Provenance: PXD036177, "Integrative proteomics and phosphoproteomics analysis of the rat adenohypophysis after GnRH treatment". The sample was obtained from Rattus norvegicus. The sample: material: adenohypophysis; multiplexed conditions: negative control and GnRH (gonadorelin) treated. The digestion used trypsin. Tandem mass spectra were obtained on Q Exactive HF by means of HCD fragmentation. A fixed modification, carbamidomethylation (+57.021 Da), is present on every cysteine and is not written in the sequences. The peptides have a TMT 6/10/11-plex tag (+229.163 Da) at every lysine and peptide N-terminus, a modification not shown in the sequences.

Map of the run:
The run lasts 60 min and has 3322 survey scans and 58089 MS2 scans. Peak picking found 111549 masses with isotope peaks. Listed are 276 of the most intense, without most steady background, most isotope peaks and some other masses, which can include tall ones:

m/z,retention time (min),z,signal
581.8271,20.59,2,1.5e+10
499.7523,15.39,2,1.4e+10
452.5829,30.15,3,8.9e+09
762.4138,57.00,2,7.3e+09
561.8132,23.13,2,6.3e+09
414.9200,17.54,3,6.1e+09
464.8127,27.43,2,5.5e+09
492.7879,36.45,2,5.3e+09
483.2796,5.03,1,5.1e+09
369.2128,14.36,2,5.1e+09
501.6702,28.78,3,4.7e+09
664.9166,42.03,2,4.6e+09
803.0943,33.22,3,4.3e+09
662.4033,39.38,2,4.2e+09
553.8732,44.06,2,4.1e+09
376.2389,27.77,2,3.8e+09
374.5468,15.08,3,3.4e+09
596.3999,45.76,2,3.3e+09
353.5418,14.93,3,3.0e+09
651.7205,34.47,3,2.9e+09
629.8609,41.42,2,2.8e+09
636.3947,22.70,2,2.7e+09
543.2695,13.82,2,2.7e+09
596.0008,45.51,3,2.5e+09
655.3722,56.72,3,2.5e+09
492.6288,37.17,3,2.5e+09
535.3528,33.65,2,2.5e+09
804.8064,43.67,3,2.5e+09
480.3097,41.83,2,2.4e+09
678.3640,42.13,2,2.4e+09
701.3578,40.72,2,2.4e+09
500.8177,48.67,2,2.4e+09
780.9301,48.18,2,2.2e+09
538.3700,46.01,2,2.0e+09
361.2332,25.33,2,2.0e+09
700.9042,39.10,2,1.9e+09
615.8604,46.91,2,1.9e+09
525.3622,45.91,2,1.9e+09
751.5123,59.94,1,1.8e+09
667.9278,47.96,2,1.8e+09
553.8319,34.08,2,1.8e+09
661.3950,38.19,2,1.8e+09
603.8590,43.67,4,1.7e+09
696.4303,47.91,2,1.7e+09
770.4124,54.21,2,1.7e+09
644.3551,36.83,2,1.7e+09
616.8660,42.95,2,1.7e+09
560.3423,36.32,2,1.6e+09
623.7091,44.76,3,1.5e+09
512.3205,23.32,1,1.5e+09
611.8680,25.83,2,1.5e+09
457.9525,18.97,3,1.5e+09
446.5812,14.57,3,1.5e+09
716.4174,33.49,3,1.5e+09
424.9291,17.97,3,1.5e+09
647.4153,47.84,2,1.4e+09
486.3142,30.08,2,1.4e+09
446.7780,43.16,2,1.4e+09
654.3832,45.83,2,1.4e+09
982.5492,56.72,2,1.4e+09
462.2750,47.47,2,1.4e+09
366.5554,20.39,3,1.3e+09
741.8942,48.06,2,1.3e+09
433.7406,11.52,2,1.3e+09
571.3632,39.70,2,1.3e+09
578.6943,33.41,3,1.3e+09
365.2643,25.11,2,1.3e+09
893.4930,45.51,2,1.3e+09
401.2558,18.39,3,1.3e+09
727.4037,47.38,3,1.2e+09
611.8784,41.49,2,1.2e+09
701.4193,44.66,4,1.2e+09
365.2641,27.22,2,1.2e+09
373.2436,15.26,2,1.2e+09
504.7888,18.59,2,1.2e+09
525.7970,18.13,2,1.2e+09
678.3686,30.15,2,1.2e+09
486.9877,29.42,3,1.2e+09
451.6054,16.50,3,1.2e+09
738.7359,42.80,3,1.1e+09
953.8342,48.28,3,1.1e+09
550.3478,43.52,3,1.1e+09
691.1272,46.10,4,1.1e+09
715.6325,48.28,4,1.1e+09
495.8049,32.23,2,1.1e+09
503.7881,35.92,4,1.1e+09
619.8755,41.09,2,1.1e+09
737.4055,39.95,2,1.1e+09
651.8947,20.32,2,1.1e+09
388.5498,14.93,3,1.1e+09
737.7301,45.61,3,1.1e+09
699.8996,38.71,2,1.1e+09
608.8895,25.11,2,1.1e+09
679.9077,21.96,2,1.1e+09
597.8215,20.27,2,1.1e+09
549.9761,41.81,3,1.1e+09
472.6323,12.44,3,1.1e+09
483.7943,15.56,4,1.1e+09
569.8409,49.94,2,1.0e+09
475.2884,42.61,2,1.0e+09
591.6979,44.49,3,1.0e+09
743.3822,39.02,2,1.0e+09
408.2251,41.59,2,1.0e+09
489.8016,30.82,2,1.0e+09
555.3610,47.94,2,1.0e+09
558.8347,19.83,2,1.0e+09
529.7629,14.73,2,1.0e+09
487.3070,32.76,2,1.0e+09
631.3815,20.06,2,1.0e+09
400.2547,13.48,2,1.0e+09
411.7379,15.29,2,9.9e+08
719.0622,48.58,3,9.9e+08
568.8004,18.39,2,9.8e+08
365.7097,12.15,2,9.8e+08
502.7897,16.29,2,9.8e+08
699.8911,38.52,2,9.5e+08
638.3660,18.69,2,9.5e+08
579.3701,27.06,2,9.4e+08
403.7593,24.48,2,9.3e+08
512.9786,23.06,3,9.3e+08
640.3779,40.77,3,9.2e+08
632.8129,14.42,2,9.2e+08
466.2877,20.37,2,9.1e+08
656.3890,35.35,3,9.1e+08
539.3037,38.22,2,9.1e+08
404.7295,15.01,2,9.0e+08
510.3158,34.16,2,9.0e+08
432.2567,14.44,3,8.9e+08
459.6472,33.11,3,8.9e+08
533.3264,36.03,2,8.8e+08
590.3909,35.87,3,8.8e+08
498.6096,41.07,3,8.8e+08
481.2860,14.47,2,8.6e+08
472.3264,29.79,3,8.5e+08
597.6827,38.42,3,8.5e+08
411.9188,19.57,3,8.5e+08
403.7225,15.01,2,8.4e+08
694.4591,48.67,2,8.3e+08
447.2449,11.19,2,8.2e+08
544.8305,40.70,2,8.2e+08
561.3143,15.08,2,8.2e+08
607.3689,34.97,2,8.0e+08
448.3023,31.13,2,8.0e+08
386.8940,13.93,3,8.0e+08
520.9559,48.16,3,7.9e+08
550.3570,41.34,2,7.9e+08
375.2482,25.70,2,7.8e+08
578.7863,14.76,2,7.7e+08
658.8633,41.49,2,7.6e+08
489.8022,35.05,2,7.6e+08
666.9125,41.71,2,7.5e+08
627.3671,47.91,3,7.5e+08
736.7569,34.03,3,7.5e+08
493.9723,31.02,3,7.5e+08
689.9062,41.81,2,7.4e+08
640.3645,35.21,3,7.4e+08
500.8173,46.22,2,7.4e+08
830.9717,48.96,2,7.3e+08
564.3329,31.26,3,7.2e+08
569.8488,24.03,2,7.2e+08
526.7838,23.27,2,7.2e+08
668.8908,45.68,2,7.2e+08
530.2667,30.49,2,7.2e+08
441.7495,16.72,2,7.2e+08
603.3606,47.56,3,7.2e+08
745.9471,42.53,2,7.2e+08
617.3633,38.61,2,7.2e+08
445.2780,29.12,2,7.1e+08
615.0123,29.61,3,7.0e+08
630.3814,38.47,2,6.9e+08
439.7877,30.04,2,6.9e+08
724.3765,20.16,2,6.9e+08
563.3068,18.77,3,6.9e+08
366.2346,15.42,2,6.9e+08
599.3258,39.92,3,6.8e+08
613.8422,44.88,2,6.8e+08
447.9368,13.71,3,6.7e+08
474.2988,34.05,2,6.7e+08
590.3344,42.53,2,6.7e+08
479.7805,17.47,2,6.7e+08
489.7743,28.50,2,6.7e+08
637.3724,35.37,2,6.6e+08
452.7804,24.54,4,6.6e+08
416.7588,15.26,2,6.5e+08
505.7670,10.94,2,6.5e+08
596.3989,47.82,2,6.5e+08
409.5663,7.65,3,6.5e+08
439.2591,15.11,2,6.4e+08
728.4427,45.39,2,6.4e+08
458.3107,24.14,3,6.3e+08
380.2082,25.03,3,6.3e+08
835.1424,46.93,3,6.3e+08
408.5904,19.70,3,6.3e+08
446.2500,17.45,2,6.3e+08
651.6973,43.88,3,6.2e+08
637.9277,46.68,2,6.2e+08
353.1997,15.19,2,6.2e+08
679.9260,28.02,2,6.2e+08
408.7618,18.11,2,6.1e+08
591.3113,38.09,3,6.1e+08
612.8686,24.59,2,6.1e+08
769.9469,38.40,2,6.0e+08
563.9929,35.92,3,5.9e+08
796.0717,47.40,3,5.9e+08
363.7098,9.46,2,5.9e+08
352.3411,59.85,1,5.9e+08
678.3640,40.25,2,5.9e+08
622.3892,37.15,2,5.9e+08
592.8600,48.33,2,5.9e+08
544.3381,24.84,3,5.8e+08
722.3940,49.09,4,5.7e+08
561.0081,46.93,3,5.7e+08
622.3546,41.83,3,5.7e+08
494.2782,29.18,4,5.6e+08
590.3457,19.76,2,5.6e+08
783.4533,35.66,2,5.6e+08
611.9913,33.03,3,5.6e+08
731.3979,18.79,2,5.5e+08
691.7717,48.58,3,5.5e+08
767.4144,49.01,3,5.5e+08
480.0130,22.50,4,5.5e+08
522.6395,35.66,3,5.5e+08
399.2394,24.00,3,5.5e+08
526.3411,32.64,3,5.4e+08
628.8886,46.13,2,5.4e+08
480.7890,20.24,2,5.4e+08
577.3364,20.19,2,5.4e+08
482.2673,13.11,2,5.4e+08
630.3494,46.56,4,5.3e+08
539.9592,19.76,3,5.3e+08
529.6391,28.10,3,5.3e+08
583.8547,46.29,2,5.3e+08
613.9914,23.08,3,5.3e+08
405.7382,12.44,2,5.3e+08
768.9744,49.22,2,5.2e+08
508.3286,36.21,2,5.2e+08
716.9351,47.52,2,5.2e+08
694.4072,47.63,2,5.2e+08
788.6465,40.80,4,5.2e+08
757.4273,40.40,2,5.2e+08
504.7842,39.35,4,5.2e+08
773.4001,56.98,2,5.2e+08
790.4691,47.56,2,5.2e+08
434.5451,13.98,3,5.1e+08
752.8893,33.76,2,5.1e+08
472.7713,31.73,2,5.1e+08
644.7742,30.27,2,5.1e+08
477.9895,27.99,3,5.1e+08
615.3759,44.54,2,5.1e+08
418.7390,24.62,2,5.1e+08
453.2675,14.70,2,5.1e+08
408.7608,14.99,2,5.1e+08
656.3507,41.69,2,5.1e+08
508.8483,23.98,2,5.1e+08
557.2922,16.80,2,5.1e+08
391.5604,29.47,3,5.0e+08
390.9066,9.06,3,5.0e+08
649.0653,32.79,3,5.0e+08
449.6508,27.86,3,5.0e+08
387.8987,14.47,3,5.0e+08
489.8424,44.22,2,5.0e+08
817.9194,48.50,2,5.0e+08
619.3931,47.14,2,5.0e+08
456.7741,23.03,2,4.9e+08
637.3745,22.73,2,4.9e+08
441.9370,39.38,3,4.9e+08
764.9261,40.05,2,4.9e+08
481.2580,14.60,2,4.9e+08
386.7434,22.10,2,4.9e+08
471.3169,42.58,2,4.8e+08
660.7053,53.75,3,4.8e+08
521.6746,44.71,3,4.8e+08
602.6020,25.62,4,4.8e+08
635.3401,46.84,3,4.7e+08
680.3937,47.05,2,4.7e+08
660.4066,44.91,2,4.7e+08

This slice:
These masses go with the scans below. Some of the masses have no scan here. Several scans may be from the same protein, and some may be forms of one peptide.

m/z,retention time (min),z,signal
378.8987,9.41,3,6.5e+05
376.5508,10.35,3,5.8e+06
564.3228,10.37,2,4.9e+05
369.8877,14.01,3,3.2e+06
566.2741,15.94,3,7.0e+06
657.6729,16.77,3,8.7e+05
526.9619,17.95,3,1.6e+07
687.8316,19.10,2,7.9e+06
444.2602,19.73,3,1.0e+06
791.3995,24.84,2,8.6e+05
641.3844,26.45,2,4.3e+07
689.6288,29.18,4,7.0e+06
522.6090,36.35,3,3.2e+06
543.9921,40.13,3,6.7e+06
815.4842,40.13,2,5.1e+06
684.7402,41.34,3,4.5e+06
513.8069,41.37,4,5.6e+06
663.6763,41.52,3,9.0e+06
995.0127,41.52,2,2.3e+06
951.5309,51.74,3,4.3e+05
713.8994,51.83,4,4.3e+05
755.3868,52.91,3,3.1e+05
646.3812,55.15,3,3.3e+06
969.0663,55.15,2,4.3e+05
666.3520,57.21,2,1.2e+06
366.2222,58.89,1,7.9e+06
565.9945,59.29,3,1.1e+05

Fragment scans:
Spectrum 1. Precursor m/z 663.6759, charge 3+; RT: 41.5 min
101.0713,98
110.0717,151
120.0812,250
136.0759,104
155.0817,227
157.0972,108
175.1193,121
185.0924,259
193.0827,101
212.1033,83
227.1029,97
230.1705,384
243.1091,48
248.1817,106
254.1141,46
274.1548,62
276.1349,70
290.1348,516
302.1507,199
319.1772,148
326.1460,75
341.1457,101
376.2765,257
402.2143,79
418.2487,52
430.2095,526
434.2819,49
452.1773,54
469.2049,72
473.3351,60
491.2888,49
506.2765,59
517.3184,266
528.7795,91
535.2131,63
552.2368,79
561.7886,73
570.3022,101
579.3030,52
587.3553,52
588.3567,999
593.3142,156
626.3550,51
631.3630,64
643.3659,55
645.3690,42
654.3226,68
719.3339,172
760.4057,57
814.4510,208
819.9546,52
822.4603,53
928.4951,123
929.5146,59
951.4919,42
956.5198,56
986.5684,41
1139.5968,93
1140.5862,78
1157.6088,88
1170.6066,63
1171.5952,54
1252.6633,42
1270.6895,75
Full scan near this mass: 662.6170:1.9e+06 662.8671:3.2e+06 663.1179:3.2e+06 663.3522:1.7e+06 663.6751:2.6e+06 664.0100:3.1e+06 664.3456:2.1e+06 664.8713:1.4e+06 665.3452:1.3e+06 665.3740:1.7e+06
Candidates: {"STVAPENQTIPGFQPSS": "99%"}
Peaks accounted for: immonium Q (101.0713), immonium F (120.0812), y2 (193.0827), cleaved tag (230.1705), y3 (290.1348), int. PGF (302.1507), int. PEN (341.1457), b2 (418.2487), int. PGFQ (430.2095), int. PENQ (469.2049), b3 (517.3184), b4 (588.3567), y7 (719.3339), b6 (814.4510), b7 (928.4951), b9-18 (1139.5968), b9-17 (1140.5862), b9 (1157.6088), b10-18 (1252.6633), b10 (1270.6895)

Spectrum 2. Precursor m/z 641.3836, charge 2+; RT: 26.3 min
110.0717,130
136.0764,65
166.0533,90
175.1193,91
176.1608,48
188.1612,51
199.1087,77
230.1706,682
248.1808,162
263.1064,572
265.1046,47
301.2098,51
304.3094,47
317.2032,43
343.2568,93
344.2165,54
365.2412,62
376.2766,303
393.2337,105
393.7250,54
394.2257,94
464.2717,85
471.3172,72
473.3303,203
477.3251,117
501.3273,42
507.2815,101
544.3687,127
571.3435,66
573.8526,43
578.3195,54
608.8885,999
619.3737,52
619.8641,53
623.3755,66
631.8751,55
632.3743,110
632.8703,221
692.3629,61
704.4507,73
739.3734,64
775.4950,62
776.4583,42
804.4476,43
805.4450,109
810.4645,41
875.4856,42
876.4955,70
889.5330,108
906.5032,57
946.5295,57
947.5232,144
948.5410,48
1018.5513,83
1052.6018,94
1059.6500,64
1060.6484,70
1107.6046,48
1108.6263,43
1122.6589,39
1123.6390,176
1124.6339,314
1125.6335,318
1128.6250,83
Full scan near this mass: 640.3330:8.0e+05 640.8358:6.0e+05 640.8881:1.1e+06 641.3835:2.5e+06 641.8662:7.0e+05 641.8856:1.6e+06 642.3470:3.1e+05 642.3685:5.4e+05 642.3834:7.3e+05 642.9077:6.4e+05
Candidates: {"YNANLTK": "99%"}
Peaks accounted for: immonium Y (136.0764), cleaved tag (230.1706), y4-17(2+) (344.2165), a1 (365.2412), y1 (376.2766), b1 (393.2337), y2 (477.3251), b2 (507.2815), b3 (578.3195), precursor-18(2+) (632.3743), precursor-17(2+) (632.8703), b4 (692.3629), y4 (704.4507), y5 (775.4950), b5 (805.4450), y6 (889.5330), b6 (906.5032)

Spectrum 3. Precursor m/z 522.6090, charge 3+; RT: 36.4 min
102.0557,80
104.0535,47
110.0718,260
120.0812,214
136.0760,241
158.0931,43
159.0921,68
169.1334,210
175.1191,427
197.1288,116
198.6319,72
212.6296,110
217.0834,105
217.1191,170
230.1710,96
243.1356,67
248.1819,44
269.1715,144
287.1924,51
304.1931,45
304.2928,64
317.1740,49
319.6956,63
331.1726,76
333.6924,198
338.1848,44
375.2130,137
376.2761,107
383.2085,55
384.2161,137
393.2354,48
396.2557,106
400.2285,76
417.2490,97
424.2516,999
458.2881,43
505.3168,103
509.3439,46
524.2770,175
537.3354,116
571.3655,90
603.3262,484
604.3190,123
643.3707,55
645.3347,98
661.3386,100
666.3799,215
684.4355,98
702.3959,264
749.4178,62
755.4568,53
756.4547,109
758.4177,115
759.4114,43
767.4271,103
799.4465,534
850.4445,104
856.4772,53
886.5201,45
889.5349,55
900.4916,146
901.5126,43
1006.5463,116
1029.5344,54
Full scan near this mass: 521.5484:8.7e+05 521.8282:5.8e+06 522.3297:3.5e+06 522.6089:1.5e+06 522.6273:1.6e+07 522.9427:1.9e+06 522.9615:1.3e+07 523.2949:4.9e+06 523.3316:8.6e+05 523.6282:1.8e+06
Candidates: {"YMHFLENQVR": "99%"}
Peaks accounted for: immonium E (102.0557), immonium M (104.0535), immonium H (110.0718), immonium F (120.0812), immonium Y (136.0760), y1-17 (158.0931), y1 (175.1191), cleaved tag (230.1710), b3(2+) (331.1726), b1 (393.2354), b2 (524.2770), y5 (645.3347), b3 (661.3386), y6 (758.4177)
Likely co-fragmented peptide: GHLETPVWIER, 3+, precursor 522.63. Ions: y3 (417.2490), b2 (424.2516), b3 (537.3354), y4 (603.3262), b4 (666.3799), y5 (702.3959), b5 (767.4271), y6 (799.4465), y8 (1029.5344)

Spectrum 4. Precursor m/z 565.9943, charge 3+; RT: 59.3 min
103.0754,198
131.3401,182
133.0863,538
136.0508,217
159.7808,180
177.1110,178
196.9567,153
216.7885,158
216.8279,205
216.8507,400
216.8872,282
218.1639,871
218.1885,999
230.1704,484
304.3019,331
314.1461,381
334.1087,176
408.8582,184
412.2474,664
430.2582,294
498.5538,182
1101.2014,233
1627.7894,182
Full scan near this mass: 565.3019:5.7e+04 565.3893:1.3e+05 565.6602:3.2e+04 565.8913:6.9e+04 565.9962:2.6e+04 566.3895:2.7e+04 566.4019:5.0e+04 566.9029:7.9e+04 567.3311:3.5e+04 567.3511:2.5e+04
Candidates: no confident match

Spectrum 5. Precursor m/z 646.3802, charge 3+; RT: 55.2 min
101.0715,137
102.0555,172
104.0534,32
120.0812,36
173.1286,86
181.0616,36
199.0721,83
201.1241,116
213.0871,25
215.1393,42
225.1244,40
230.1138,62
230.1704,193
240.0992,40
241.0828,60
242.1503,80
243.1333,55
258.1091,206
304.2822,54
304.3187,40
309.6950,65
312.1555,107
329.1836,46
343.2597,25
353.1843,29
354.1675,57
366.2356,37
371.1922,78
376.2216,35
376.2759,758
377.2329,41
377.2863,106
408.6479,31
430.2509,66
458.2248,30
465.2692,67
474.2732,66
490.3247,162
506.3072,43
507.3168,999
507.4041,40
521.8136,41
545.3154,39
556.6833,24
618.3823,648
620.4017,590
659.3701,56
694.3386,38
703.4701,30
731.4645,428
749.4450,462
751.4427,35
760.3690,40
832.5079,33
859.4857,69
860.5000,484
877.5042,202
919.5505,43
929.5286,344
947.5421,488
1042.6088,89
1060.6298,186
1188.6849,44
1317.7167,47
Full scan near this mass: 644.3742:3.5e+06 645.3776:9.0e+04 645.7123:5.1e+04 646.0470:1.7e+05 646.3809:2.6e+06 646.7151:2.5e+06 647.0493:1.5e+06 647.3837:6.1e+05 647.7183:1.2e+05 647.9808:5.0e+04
Candidates: {"FLQLESLQELMK": "99%"}
Peaks accounted for: immonium Q (101.0715), immonium E (102.0555), immonium M (104.0534), immonium F (120.0812), int. SL-28 (173.1286), int. SL (201.1241), int. LE-28 (215.1393), int. LE-18 (225.1244), int. QE-28 (230.1138), cleaved tag (230.1704), int. QE-18 (240.0992), int. LQ (242.1503), int. LE (243.1333), int. QE (258.1091), int. SLQ (329.1836), int. QLE-18 (353.1843), int. QLE (371.1922), y1 (376.2759), y5-18(2+) (430.2509), int. QLES (458.2248), b2 (490.3247), y2 (507.3168), b3 (618.3823), y3 (620.4017), a4 (703.4701), b4 (731.4645), y4 (749.4450), y5-18 (859.4857), y5 (877.5042), a6 (919.5505), b6-18 (929.5286), b6 (947.5421), b7-18 (1042.6088), b7 (1060.6298), b8 (1188.6849), b9 (1317.7167)

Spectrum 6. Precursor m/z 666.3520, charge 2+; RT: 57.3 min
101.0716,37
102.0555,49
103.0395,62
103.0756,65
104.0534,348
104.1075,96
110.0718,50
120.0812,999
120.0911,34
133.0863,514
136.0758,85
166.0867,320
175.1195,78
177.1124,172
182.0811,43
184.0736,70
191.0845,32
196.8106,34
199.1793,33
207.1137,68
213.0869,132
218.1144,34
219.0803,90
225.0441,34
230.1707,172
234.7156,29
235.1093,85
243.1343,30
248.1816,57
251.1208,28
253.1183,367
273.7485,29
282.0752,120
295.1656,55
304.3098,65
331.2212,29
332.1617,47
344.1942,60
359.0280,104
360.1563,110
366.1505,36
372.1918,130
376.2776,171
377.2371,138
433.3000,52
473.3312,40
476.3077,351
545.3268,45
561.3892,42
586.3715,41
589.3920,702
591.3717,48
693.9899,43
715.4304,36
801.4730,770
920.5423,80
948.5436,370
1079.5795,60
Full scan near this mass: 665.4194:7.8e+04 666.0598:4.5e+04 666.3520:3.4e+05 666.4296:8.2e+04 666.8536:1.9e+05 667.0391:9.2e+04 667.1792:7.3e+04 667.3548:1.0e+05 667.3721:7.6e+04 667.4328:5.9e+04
Candidates: {"FVIPDFMSF": "99%"}
Peaks accounted for: immonium M (104.0534), immonium F (120.0812), y1 (166.0867), int. MS-28 (191.0845), int. PD (213.0869), int. MS (219.0803), cleaved tag (230.1707), y2-18 (235.1093), y2 (253.1183), int. PDF (360.1563), y3-18 (366.1505), b1 (377.2371), b2 (476.3077), b3 (589.3920), b5 (801.4730), a6 (920.5423), b6 (948.5436), b7 (1079.5795)

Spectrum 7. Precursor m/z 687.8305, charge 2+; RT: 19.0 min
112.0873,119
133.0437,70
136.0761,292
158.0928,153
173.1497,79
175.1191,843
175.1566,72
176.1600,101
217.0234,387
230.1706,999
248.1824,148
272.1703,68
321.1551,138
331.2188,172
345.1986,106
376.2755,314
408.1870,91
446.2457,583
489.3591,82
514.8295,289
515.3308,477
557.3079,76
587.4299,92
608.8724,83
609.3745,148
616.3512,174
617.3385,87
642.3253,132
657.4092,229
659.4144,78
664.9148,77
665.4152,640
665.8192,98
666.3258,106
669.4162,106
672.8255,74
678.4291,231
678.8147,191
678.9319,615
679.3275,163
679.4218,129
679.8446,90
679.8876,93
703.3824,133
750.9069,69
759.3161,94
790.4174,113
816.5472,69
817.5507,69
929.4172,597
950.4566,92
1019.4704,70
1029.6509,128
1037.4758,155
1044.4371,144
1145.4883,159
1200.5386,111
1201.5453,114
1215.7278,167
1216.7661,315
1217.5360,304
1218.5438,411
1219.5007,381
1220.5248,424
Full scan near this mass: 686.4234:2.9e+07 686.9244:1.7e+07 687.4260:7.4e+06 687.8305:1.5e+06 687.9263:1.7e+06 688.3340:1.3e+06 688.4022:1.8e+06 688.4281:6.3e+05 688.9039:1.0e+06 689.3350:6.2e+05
Candidates: {"TDGLSSCSYR": "99%"}
Peaks accounted for: immonium R-17 (112.0873), immonium C(cam) (133.0437), immonium Y (136.0761), y1-17 (158.0928), y1 (175.1191), cleaved tag (230.1706), y2-17 (321.1551), b1 (331.2188), y3-17 (408.1870), b2 (446.2457), b4 (616.3512), b5 (703.3824), y6 (759.3161), b6 (790.4174), y8 (929.4172), b7 (950.4566), b8-18 (1019.4704), b8 (1037.4758), y9 (1044.4371), b9 (1200.5386), b9+i (1201.5453)

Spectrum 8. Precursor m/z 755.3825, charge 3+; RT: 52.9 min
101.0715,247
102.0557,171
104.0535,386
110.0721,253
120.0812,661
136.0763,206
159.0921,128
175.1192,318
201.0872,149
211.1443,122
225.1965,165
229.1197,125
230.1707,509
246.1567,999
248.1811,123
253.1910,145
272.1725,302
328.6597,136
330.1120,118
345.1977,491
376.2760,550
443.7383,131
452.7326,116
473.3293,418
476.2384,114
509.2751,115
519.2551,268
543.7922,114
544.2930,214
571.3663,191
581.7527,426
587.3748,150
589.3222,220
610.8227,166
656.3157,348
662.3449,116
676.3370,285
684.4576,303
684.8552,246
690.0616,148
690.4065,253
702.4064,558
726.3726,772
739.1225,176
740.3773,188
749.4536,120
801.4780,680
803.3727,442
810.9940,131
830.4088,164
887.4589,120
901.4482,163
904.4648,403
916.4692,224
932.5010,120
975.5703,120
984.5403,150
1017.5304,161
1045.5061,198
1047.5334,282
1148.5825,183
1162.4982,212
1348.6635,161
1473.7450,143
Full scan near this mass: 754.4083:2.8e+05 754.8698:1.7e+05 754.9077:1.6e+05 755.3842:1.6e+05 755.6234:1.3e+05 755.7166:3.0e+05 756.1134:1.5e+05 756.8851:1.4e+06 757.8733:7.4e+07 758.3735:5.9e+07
Candidates: {"N[Deamidated]MLLVMDTAEIFHSADAR": "99%"}
Peaks accounted for: immonium E (102.0557), immonium M (104.0535), immonium H (110.0721), immonium F (120.0812), y1 (175.1192), int. AE (201.0872), cleaved tag (230.1707), y2 (246.1567), y6(2+) (328.6597), b1 (345.1977), b2 (476.2384), y5 (519.2551), b3 (589.3222), y6 (656.3157), b4 (702.4064), b5 (801.4780), y7 (803.3727), y8 (916.4692), b6 (932.5010), y9 (1045.5061), b7 (1047.5334), b8 (1148.5825), b10 (1348.6635)

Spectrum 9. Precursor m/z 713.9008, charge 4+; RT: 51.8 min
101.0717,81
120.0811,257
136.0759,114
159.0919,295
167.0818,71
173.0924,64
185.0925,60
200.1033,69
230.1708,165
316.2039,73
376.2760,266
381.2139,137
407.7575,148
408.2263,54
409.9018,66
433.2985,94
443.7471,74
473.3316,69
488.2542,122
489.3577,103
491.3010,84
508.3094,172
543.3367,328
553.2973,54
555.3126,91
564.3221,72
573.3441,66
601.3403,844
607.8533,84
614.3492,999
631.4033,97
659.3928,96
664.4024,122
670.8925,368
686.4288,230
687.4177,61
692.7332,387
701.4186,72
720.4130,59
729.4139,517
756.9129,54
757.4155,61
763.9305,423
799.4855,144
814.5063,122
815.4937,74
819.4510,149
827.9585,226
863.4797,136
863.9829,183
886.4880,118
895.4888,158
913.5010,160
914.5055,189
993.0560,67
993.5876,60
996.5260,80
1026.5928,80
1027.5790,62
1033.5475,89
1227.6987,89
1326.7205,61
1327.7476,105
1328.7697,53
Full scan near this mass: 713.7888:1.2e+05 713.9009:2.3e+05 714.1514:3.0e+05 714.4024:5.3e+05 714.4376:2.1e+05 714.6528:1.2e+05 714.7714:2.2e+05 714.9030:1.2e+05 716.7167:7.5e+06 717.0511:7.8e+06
Candidates: {"ALEWPSLTAQWLPDVTRPEGK": "99%"}
Peaks accounted for: immonium Q (101.0717), immonium W (159.0919), int. PS-18 (167.0818), int. TA (173.0924), int. PS (185.0925), int. AQ (200.1033), cleaved tag (230.1708), y1 (376.2760), y9(3+) (409.9018), y2 (433.2985), y7(2+) (508.3094), b3 (543.3367), y9(2+) (614.3492), y4 (659.3928), y10(2+) (670.8925), a4 (701.4186), b4 (729.4139), y11(2+) (763.9305), y5 (815.4937), y12-17(2+) (819.4510), y12(2+) (827.9585), y13(2+) (863.4797), y13(2+)+i (863.9829), b6-18 (895.4888), b6 (913.5010), b7 (1026.5928), y9 (1227.6987), b10 (1326.7205)

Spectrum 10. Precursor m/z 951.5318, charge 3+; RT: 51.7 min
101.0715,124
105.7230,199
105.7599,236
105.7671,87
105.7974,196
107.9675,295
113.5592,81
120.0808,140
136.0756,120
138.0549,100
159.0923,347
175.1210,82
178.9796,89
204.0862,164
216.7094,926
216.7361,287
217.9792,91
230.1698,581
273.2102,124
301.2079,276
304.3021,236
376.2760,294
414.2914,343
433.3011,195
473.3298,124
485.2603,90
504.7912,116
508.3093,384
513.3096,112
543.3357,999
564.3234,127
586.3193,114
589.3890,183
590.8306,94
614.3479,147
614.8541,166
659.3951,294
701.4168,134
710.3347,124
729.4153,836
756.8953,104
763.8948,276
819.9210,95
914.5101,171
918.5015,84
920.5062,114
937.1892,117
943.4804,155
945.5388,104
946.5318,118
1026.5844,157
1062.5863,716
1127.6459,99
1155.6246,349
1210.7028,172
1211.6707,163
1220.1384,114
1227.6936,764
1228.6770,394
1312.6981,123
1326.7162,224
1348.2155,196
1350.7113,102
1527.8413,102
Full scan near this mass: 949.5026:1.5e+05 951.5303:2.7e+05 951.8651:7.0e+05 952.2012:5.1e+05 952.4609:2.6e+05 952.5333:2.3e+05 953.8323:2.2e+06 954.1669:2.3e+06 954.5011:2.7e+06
The same neutral mass as scan 9, in a different charge state and at about the same time. Shared peaks include scan 9's b7, b10, y1, y2, y4, y7(2+), y9 and y9(2+).
Candidates: {"ALEWPSLTAQWLPDVTRPEGK": "99%"}
Peaks accounted for: immonium Q (101.0715), immonium W (159.0923), cleaved tag (230.1698), a1 (273.2102), b1 (301.2079), y1 (376.2760), b2 (414.2914), y2 (433.3011), y7(2+) (508.3093), b3 (543.3357), y9(2+) (614.3479), y9(2+)+i (614.8541), y4 (659.3951), a4 (701.4168), b4 (729.4153), b7 (1026.5844), y17(2+) (1062.5863), y18(2+) (1155.6246), y19(2+) (1220.1384), y9 (1227.6936), b10 (1326.7162)

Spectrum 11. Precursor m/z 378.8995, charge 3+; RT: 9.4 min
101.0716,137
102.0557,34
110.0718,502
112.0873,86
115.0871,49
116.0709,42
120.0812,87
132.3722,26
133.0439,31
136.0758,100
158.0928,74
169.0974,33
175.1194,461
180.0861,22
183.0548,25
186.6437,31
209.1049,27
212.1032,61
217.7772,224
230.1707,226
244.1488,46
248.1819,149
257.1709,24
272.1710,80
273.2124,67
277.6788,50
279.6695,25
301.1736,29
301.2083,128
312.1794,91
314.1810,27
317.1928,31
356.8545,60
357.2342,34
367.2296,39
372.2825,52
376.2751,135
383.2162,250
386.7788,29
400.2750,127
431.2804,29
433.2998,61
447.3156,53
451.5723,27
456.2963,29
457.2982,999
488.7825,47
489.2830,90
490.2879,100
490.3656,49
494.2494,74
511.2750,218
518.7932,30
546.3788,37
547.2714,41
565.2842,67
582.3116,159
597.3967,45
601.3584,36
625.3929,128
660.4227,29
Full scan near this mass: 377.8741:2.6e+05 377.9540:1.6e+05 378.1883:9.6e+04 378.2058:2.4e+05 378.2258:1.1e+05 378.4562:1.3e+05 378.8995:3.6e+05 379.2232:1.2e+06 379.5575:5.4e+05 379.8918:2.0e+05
Candidates: unassigned

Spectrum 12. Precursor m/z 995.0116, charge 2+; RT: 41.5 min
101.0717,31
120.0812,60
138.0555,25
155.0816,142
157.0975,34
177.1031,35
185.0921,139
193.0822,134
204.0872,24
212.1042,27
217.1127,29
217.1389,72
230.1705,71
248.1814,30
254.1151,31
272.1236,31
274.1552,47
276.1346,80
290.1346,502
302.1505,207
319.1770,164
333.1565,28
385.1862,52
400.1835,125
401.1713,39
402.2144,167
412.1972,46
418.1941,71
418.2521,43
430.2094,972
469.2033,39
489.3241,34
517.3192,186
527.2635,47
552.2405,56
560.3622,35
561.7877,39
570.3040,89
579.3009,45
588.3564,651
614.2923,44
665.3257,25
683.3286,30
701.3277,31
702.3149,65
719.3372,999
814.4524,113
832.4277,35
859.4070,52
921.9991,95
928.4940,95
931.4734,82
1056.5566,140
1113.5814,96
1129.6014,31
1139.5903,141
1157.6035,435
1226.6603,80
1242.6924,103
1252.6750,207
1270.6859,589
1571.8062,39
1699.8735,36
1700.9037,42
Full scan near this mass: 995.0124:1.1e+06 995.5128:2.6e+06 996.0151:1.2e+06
The same neutral mass as scan 1, in a different charge state and at about the same time. Recurring here: scan 1's b4, b6, b7, b9, b10, y2, y3 and y7.
Candidates: {"STVAPENQTIPGFQPSS": "99%"}
Peaks accounted for: immonium Q (101.0717), immonium F (120.0812), int. PG (155.0816), int. PS-28 (157.0975), int. PS (185.0921), y2 (193.0822), cleaved tag (230.1705), y3-18 (272.1236), int. FQ (276.1346), y3 (290.1346), int. PGF (302.1505), int. GFQ (333.1565), y4-18 (400.1835), y4-17 (401.1713), y4 (418.1941), b2 (418.2521), int. PGFQ (430.2094), int. PENQ (469.2033), a3 (489.3241), b3 (517.3192), int. PGFQP (527.2635), a4 (560.3622), b4 (588.3564), int. PGFQPS (614.2923), y7-18 (701.3277), y7-17 (702.3149), y7 (719.3372), b6 (814.4524), y8 (832.4277), b7 (928.4940), b8 (1056.5566), a9 (1129.6014), b9-18 (1139.5903), b9 (1157.6035), a10 (1242.6924), b10-18 (1252.6750), b10 (1270.6859), b14 (1699.8735)

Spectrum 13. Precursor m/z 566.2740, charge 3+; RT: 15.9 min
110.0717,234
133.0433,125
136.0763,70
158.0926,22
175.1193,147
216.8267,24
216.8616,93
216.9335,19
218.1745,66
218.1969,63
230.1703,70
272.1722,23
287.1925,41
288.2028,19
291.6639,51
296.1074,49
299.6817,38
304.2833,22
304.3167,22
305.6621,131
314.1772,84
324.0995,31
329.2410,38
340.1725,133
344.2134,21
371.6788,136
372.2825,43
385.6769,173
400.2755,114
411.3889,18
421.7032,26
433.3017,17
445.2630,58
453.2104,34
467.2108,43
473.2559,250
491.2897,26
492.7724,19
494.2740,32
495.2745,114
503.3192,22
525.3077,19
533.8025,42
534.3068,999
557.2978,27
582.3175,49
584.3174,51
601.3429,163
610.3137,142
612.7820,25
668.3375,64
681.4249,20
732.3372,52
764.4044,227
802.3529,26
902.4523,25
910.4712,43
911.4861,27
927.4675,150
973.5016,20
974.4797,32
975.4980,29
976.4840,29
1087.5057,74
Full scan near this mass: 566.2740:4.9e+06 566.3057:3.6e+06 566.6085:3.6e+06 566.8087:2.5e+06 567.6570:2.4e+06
Candidates: {"GGEHCYYQGQIR": "99%"}
Peaks accounted for: immonium H (110.0717), immonium C(cam) (133.0433), immonium Y (136.0763), y1-17 (158.0926), y1 (175.1193), cleaved tag (230.1703), b1 (287.1925), y2 (288.2028), int. CY-28 (296.1074), b4(2+) (305.6621), int. CY (324.0995), b2 (344.2134), b5(2+) (385.6769), a3 (445.2630), b6(2+) (467.2108), b3 (473.2559), a4 (582.3175), y5-17 (584.3174), y5 (601.3429), b4 (610.3137), y9(2+) (612.7820), y6 (764.4044), y7 (927.4675), y8 (1087.5057)

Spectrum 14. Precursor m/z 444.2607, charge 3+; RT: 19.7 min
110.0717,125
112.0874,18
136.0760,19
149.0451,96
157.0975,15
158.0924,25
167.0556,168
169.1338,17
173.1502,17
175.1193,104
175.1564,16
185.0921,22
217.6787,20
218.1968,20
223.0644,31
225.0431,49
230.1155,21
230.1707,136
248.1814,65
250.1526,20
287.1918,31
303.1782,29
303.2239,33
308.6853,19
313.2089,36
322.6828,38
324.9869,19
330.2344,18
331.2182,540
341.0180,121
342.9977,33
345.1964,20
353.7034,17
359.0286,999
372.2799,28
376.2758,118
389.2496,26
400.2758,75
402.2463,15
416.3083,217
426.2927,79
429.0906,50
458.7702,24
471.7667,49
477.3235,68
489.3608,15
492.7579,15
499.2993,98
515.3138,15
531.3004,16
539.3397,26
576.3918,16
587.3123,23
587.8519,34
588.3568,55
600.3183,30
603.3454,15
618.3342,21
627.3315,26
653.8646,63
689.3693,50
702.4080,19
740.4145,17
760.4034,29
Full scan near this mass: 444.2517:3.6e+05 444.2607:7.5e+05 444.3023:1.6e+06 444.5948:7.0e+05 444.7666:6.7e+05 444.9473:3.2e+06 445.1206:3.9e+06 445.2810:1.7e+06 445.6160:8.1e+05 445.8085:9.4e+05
Candidates: {"GRGEVVDLTR": "65%"}
Peaks accounted for: immonium R-17 (112.0874), y1-17 (158.0924), y1 (175.1193), cleaved tag (230.1707), b1 (287.1918), y3 (389.2496), b7(2+) (471.7667), y5 (603.3454), y6 (702.4080)

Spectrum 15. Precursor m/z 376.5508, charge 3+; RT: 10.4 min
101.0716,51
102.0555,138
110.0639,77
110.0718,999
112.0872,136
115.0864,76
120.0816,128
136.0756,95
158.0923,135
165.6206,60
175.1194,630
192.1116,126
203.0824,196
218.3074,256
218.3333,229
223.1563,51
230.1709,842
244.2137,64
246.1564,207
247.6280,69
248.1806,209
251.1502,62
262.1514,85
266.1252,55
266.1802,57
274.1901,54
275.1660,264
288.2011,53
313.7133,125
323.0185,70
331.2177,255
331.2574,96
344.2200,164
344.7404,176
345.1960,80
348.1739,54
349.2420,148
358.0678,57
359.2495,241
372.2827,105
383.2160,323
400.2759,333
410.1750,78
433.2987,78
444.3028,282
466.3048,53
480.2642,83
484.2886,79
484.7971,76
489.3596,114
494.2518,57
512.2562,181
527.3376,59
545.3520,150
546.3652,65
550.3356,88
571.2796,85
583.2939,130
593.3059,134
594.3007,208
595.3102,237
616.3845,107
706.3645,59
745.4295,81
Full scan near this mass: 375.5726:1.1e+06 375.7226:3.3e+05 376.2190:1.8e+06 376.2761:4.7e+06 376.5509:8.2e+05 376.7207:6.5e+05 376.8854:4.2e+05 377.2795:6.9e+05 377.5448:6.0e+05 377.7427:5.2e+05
Candidates: {"TLTAEHAR": "99%"}
Peaks accounted for: immonium E (102.0555), immonium H (110.0718), immonium R-17 (112.0872), y1-17 (158.0923), y1 (175.1194), y3(2+) (192.1116), cleaved tag (230.1709), y2 (246.1564), y4-18(2+) (247.6280), b1 (331.2177), y3 (383.2160), b2 (444.3028), y4-18 (494.2518), y4 (512.2562), b3-18 (527.3376), b3 (545.3520), y5 (583.2939), b4 (616.3845), b5 (745.4295)

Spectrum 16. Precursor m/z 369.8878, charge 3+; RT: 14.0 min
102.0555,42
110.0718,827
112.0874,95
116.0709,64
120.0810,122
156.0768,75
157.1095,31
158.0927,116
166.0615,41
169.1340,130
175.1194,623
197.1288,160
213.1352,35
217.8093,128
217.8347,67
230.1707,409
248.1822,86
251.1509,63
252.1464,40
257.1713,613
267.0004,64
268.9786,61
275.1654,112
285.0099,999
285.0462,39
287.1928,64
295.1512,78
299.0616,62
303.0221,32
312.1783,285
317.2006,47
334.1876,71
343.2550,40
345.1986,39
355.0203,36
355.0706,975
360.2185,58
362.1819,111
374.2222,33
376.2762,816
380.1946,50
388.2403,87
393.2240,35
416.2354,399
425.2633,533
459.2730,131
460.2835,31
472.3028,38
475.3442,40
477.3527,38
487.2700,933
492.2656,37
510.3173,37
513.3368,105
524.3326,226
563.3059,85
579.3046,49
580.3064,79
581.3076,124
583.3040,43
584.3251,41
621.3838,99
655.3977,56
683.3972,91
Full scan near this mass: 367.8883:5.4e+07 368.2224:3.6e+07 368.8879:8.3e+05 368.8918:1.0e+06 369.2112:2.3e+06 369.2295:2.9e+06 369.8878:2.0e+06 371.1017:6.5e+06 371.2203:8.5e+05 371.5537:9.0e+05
Candidates: {"GEAPVIHR": "99%"}
Peaks accounted for: immonium E (102.0555), immonium H (110.0718), immonium R-17 (112.0874), y1-18 (157.1095), y1-17 (158.0927), int. PV-28 (169.1340), y1 (175.1194), int. PV (197.1288), y3(2+) (213.1352), cleaved tag (230.1707), int. IH (251.1509), b1 (287.1928), y2-17 (295.1512), y2 (312.1783), a2 (388.2403), b2 (416.2354), y3 (425.2633), a3 (459.2730), b3 (487.2700), y4 (524.3326), b4 (584.3251), y5 (621.3838), a5 (655.3977), b5 (683.3972)

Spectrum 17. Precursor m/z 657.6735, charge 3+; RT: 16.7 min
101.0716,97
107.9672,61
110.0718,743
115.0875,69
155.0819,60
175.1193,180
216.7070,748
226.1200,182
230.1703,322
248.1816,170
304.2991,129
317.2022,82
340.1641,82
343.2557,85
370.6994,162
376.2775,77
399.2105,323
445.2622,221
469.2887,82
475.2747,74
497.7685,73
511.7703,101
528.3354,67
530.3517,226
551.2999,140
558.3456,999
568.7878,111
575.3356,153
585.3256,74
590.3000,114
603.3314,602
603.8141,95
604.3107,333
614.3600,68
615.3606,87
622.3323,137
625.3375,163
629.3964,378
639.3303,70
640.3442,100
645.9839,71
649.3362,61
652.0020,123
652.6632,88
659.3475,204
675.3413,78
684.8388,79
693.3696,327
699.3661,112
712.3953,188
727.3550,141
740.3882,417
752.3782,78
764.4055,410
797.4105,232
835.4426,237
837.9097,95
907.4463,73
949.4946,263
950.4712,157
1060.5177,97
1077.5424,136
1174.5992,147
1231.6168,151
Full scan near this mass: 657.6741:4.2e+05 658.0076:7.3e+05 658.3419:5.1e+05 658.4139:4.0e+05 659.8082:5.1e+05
Candidates: {"TGSQHGPQNAAAATFQR": "99%"}
Peaks accounted for: immonium Q (101.0716), immonium H (110.0718), int. GP (155.0819), y1 (175.1193), int. PQ (226.1200), cleaved tag (230.1703), int. PQN (340.1641), b5(2+) (370.6994), b6(2+) (399.2105), b3 (475.2747), b8(2+) (511.7703), y4 (551.2999), b9(2+) (568.7878), a4 (575.3356), b4-18 (585.3256), b4 (603.3314), b10(2+) (604.3107), y5 (622.3323), precursor-17(3+) (652.0020), b12(2+) (675.3413), y13(2+) (684.8388), y6 (693.3696), a5 (712.3953), b5 (740.3882), b14-18(2+) (752.3782), y7 (764.4055), b6 (797.4105), y8 (835.4426), y9 (949.4946), y10-17 (1060.5177), y10 (1077.5424), y11 (1174.5992), y12 (1231.6168)

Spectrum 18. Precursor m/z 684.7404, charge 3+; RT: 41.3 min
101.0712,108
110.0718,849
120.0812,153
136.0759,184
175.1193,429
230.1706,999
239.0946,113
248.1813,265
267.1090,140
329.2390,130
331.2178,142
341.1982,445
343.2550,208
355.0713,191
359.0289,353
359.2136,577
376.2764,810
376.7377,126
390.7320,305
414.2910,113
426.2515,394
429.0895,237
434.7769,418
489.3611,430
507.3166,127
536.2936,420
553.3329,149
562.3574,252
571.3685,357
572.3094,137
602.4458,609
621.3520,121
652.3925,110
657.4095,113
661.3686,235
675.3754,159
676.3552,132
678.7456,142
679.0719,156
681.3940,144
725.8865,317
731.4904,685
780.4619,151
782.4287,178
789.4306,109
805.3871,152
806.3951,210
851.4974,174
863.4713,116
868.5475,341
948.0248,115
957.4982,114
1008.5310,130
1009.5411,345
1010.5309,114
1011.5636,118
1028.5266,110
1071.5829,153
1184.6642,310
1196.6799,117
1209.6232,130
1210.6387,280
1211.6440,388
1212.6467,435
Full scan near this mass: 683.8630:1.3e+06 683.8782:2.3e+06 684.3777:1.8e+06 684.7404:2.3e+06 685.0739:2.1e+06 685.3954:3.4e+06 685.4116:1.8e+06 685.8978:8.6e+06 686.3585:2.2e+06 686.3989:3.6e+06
Candidates: {"VSHQVAYGLHELLK": "99%"}
Peaks accounted for: immonium Q (101.0712), immonium H (110.0718), immonium Y (136.0759), cleaved tag (230.1706), int. HE (267.1090), b1 (329.2390), b4(2+) (341.1982), y1 (376.2764), b5(2+) (390.7320), b6(2+) (426.2515), y5(2+) (434.7769), y2 (489.3611), b8(2+) (536.2936), b3 (553.3329), y3 (602.4458), b10(2+) (661.3686), b4 (681.3940), b11(2+) (725.8865), y4 (731.4904), b5 (780.4619), b12(2+) (782.4287), b6 (851.4974), y5 (868.5475), b8 (1071.5829), b9 (1184.6642)

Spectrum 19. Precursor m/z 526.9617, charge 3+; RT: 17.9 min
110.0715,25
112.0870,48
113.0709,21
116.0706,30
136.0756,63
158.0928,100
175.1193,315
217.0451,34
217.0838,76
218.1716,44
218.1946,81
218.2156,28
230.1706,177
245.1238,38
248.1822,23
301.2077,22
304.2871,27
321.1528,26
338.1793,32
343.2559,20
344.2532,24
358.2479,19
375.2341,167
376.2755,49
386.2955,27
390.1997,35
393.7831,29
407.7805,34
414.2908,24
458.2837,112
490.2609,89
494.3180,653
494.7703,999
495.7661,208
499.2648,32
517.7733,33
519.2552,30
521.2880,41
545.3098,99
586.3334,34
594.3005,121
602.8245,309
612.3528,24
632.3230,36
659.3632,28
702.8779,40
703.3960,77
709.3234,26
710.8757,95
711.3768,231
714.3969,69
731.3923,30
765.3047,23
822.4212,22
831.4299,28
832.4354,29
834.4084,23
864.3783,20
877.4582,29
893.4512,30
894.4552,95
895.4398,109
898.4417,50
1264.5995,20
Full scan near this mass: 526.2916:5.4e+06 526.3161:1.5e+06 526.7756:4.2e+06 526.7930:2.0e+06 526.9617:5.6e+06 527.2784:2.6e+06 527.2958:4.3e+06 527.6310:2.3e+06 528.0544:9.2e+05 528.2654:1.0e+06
Candidates: {"KQVCDDISR": "99%"}
Peaks accounted for: immonium R-17 (112.0870), y1-17 (158.0928), y1 (175.1193), cleaved tag (230.1706), y2-17 (245.1238), b2(2+) (358.2479), y3 (375.2341), b3(2+) (407.7805), y4 (490.2609), precursor-17(3+) (521.2880), b5(2+) (545.3098), b6-17(2+) (594.3005), b6(2+) (602.8245), b7(2+) (659.3632), b8(2+) (702.8779), y6 (765.3047), y7 (864.3783)

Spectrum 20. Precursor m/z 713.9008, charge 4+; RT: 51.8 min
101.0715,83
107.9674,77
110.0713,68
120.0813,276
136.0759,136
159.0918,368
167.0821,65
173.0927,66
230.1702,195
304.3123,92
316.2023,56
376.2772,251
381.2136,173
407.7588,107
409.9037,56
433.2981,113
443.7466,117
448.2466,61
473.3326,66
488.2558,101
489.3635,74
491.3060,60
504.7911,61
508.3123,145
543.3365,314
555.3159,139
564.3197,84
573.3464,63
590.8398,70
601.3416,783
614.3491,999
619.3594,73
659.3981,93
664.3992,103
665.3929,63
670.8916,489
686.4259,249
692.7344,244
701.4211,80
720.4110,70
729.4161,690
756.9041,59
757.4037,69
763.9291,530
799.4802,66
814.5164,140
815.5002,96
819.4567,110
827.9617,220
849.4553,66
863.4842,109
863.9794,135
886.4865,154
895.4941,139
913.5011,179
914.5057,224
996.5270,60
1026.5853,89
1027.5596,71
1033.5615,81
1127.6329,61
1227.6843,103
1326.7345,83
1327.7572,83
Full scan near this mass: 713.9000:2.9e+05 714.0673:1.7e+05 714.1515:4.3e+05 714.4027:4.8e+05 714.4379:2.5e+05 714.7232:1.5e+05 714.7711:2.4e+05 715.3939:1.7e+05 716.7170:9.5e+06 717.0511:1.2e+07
The same precursor as scan 9 and at about the same time. The peaks in common include that scan's y7(2+), y9, y9(2+), y9(3+), y10(2+), y11(2+), y12(2+) and y13(2+).
Candidates: {"ALEWPSLTAQWLPDVTRPEGK": "99%"}
Peaks accounted for: immonium Q (101.0715), immonium W (159.0918), int. TA (173.0927), cleaved tag (230.1702), y1 (376.2772), y9(3+) (409.9037), y2 (433.2981), y7(2+) (508.3123), b3 (543.3365), y9(2+) (614.3491), y4 (659.3981), y10(2+) (670.8916), a4 (701.4211), b4 (729.4161), y11(2+) (763.9291), y5 (815.5002), y12-17(2+) (819.4567), y12(2+) (827.9617), y13(2+) (863.4842), y13(2+)+i (863.9794), b6-18 (895.4941), b6 (913.5011), b7 (1026.5853), b8 (1127.6329), y9 (1227.6843), b10 (1326.7345)

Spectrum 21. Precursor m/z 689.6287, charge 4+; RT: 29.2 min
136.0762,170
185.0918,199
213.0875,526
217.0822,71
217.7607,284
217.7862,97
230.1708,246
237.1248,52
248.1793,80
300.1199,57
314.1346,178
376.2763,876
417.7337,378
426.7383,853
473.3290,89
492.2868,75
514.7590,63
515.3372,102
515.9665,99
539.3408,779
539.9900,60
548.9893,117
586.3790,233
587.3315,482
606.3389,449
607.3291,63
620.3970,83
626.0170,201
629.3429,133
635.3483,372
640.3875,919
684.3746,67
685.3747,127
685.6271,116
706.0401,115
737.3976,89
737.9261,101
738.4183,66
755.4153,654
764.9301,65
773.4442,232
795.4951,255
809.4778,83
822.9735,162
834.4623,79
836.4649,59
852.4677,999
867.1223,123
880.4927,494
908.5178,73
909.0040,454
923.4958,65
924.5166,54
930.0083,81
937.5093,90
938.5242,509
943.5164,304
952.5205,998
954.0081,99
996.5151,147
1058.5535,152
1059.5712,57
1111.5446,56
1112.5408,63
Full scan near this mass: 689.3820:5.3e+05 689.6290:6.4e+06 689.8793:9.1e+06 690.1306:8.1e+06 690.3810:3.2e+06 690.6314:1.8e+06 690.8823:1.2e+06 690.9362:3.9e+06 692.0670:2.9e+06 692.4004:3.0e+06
Candidates: {"KETARPGFEAVDGSPDTYK": "99%"}
Peaks accounted for: immonium Y (136.0762), int. SP (185.0918), int. PD (213.0875), int. DT (217.0822), cleaved tag (230.1708), int. SPD (300.1199), int. PDT (314.1346), y1 (376.2763), y5-18(2+) (417.7337), y5(2+) (426.7383), b9(3+) (492.2868), b10(3+) (515.9665), y2 (539.3408), b11(3+) (548.9893), b12(3+) (587.3315), b13(3+) (606.3389), b14(3+) (635.3483), y3 (640.3875), precursor-17(4+) (685.3747), precursor-17(4+)+i (685.6271), b16(3+) (706.0401), y4-18 (737.3976), b9(2+) (737.9261), y4 (755.4153), b10-17(2+) (764.9301), b10(2+) (773.4442), b11(2+) (822.9735), y5-18 (834.4623), y5 (852.4677), b12(2+) (880.4927), b13(2+) (909.0040), b14-18(2+) (943.5164), b14(2+) (952.5205), y7 (996.5151), b16(2+) (1058.5535), y8 (1111.5446), y8+i (1112.5408)

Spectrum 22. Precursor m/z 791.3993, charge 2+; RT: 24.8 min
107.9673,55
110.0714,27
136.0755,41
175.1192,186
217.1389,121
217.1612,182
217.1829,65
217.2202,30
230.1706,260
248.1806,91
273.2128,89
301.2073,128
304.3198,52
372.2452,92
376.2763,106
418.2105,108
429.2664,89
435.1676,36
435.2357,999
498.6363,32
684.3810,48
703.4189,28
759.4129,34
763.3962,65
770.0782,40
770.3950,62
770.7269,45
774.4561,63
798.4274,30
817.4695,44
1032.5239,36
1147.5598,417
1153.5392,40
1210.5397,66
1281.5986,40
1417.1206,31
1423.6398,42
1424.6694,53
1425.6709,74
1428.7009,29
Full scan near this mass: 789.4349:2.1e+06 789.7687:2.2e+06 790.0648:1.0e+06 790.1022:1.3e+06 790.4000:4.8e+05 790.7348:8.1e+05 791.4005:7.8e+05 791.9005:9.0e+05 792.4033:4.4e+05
Candidates: {"AAGPASNYADPYR": "99%"}
Peaks accounted for: immonium Y (136.0755), y1 (175.1192), cleaved tag (230.1706), a1 (273.2128), b1 (301.2073), b2 (372.2452), y3-17 (418.2105), b3 (429.2664), y3 (435.2357), b6 (684.3810), b7 (798.4274), b9 (1032.5239), b10 (1147.5598), y10 (1153.5392), y11 (1210.5397), y12 (1281.5986)

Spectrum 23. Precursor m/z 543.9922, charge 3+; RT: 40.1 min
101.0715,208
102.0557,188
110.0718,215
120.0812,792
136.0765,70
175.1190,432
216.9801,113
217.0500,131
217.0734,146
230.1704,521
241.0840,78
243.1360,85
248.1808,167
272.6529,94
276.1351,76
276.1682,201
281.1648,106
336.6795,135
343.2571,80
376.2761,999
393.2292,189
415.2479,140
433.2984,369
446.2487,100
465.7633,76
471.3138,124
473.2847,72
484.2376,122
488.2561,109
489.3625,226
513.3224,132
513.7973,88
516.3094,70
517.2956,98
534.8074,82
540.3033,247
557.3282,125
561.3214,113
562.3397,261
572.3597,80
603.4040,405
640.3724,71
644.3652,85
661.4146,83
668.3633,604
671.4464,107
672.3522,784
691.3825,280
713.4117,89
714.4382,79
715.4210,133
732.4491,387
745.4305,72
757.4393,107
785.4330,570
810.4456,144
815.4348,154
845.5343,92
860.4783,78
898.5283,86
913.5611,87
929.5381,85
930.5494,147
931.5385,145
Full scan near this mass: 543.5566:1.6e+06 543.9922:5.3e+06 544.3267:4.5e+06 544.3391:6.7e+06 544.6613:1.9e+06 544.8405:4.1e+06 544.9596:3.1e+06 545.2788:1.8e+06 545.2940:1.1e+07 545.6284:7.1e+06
Candidates: {"GQEQLLENIK": "99%"}
Peaks accounted for: immonium Q (101.0715), immonium E (102.0557), cleaved tag (230.1704), y1 (376.2761), b2 (415.2479), y2 (489.3625), y3 (603.4040), b4 (672.3522), y4-18 (714.4382), y4-17 (715.4210), y4 (732.4491), a5 (757.4393), b5 (785.4330), y5 (845.5343), b6 (898.5283)

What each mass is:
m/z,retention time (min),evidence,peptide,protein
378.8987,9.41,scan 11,unassigned,-
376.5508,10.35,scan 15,TLTAEHAR,Dennd11
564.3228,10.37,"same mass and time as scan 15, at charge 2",TLTAEHAR,Dennd11
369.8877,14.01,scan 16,GEAPVIHR,Gbf1
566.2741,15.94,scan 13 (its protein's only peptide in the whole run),GGEHCYYQGQIR,Adam22 (rests on one peptide)
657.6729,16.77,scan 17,TGSQHGPQNAAAATFQR,Ctnnd2
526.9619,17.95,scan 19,KQVCDDISR,Sra1
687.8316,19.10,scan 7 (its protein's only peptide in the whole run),TDGLSSCSYR,B4galt4 (rests on one peptide)
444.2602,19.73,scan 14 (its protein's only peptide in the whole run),GRGEVVDLTR (uncertain),"Sobp, if the peptide is right (rests on one peptide)"
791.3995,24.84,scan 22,AAGPASNYADPYR,Ctnnd2
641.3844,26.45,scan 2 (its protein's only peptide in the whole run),YNANLTK,Chuk (rests on one peptide)
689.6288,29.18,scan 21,KETARPGFEAVDGSPDTYK,Gbf1
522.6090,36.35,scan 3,YMHFLENQVR,Dennd11
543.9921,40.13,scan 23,GQEQLLENIK,Hsf1
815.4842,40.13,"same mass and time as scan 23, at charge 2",GQEQLLENIK,Hsf1
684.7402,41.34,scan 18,VSHQVAYGLHELLK,Gbf1
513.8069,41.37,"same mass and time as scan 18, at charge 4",VSHQVAYGLHELLK,Gbf1
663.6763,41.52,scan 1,STVAPENQTIPGFQPSS,Sra1
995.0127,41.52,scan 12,STVAPENQTIPGFQPSS,Sra1
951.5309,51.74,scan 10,ALEWPSLTAQWLPDVTRPEGK,a variant or close relative of Rbbp7
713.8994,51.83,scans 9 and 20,ALEWPSLTAQWLPDVTRPEGK,a variant or close relative of Rbbp7
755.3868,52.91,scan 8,N[Deamidated]MLLVMDTAEIFHSADAR,Gbf1
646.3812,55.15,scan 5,FLQLESLQELMK,Gbf1
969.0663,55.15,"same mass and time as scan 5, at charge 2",FLQLESLQELMK,Gbf1
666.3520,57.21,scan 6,FVIPDFMSF,Gls
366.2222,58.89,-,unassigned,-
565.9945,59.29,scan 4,unassigned,-

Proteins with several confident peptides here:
- Scans 1, 12 and 19: 2 peptides of Steroid receptor RNA activator 1 (Sra1, Q6QGW5). These scans cover residues 116-124 and 203-219 of its 219 residues.
- Scans 3 and 15: 2 peptides of DENN domain-containing protein 11 (Dennd11, Q0PGW2). These scans cover residues 167-176 and 414-421 of its 455 residues.
- Scans 5, 8, 16, 18 and 21: 5 peptides of Golgi brefeldin A resistant guanine nucleotide exchange factor 1 (Gbf1, F1M8X9). These scans cover residues 607-625, 794-801, 1126-1137, 1239-1252 and 1676-1693 of its 1862 residues.
- Scans 17 and 22: 2 peptides of Catenin delta 2 (Ctnnd2, F1M787). These scans cover residues 469-485 and 489-501 of its 1247 residues.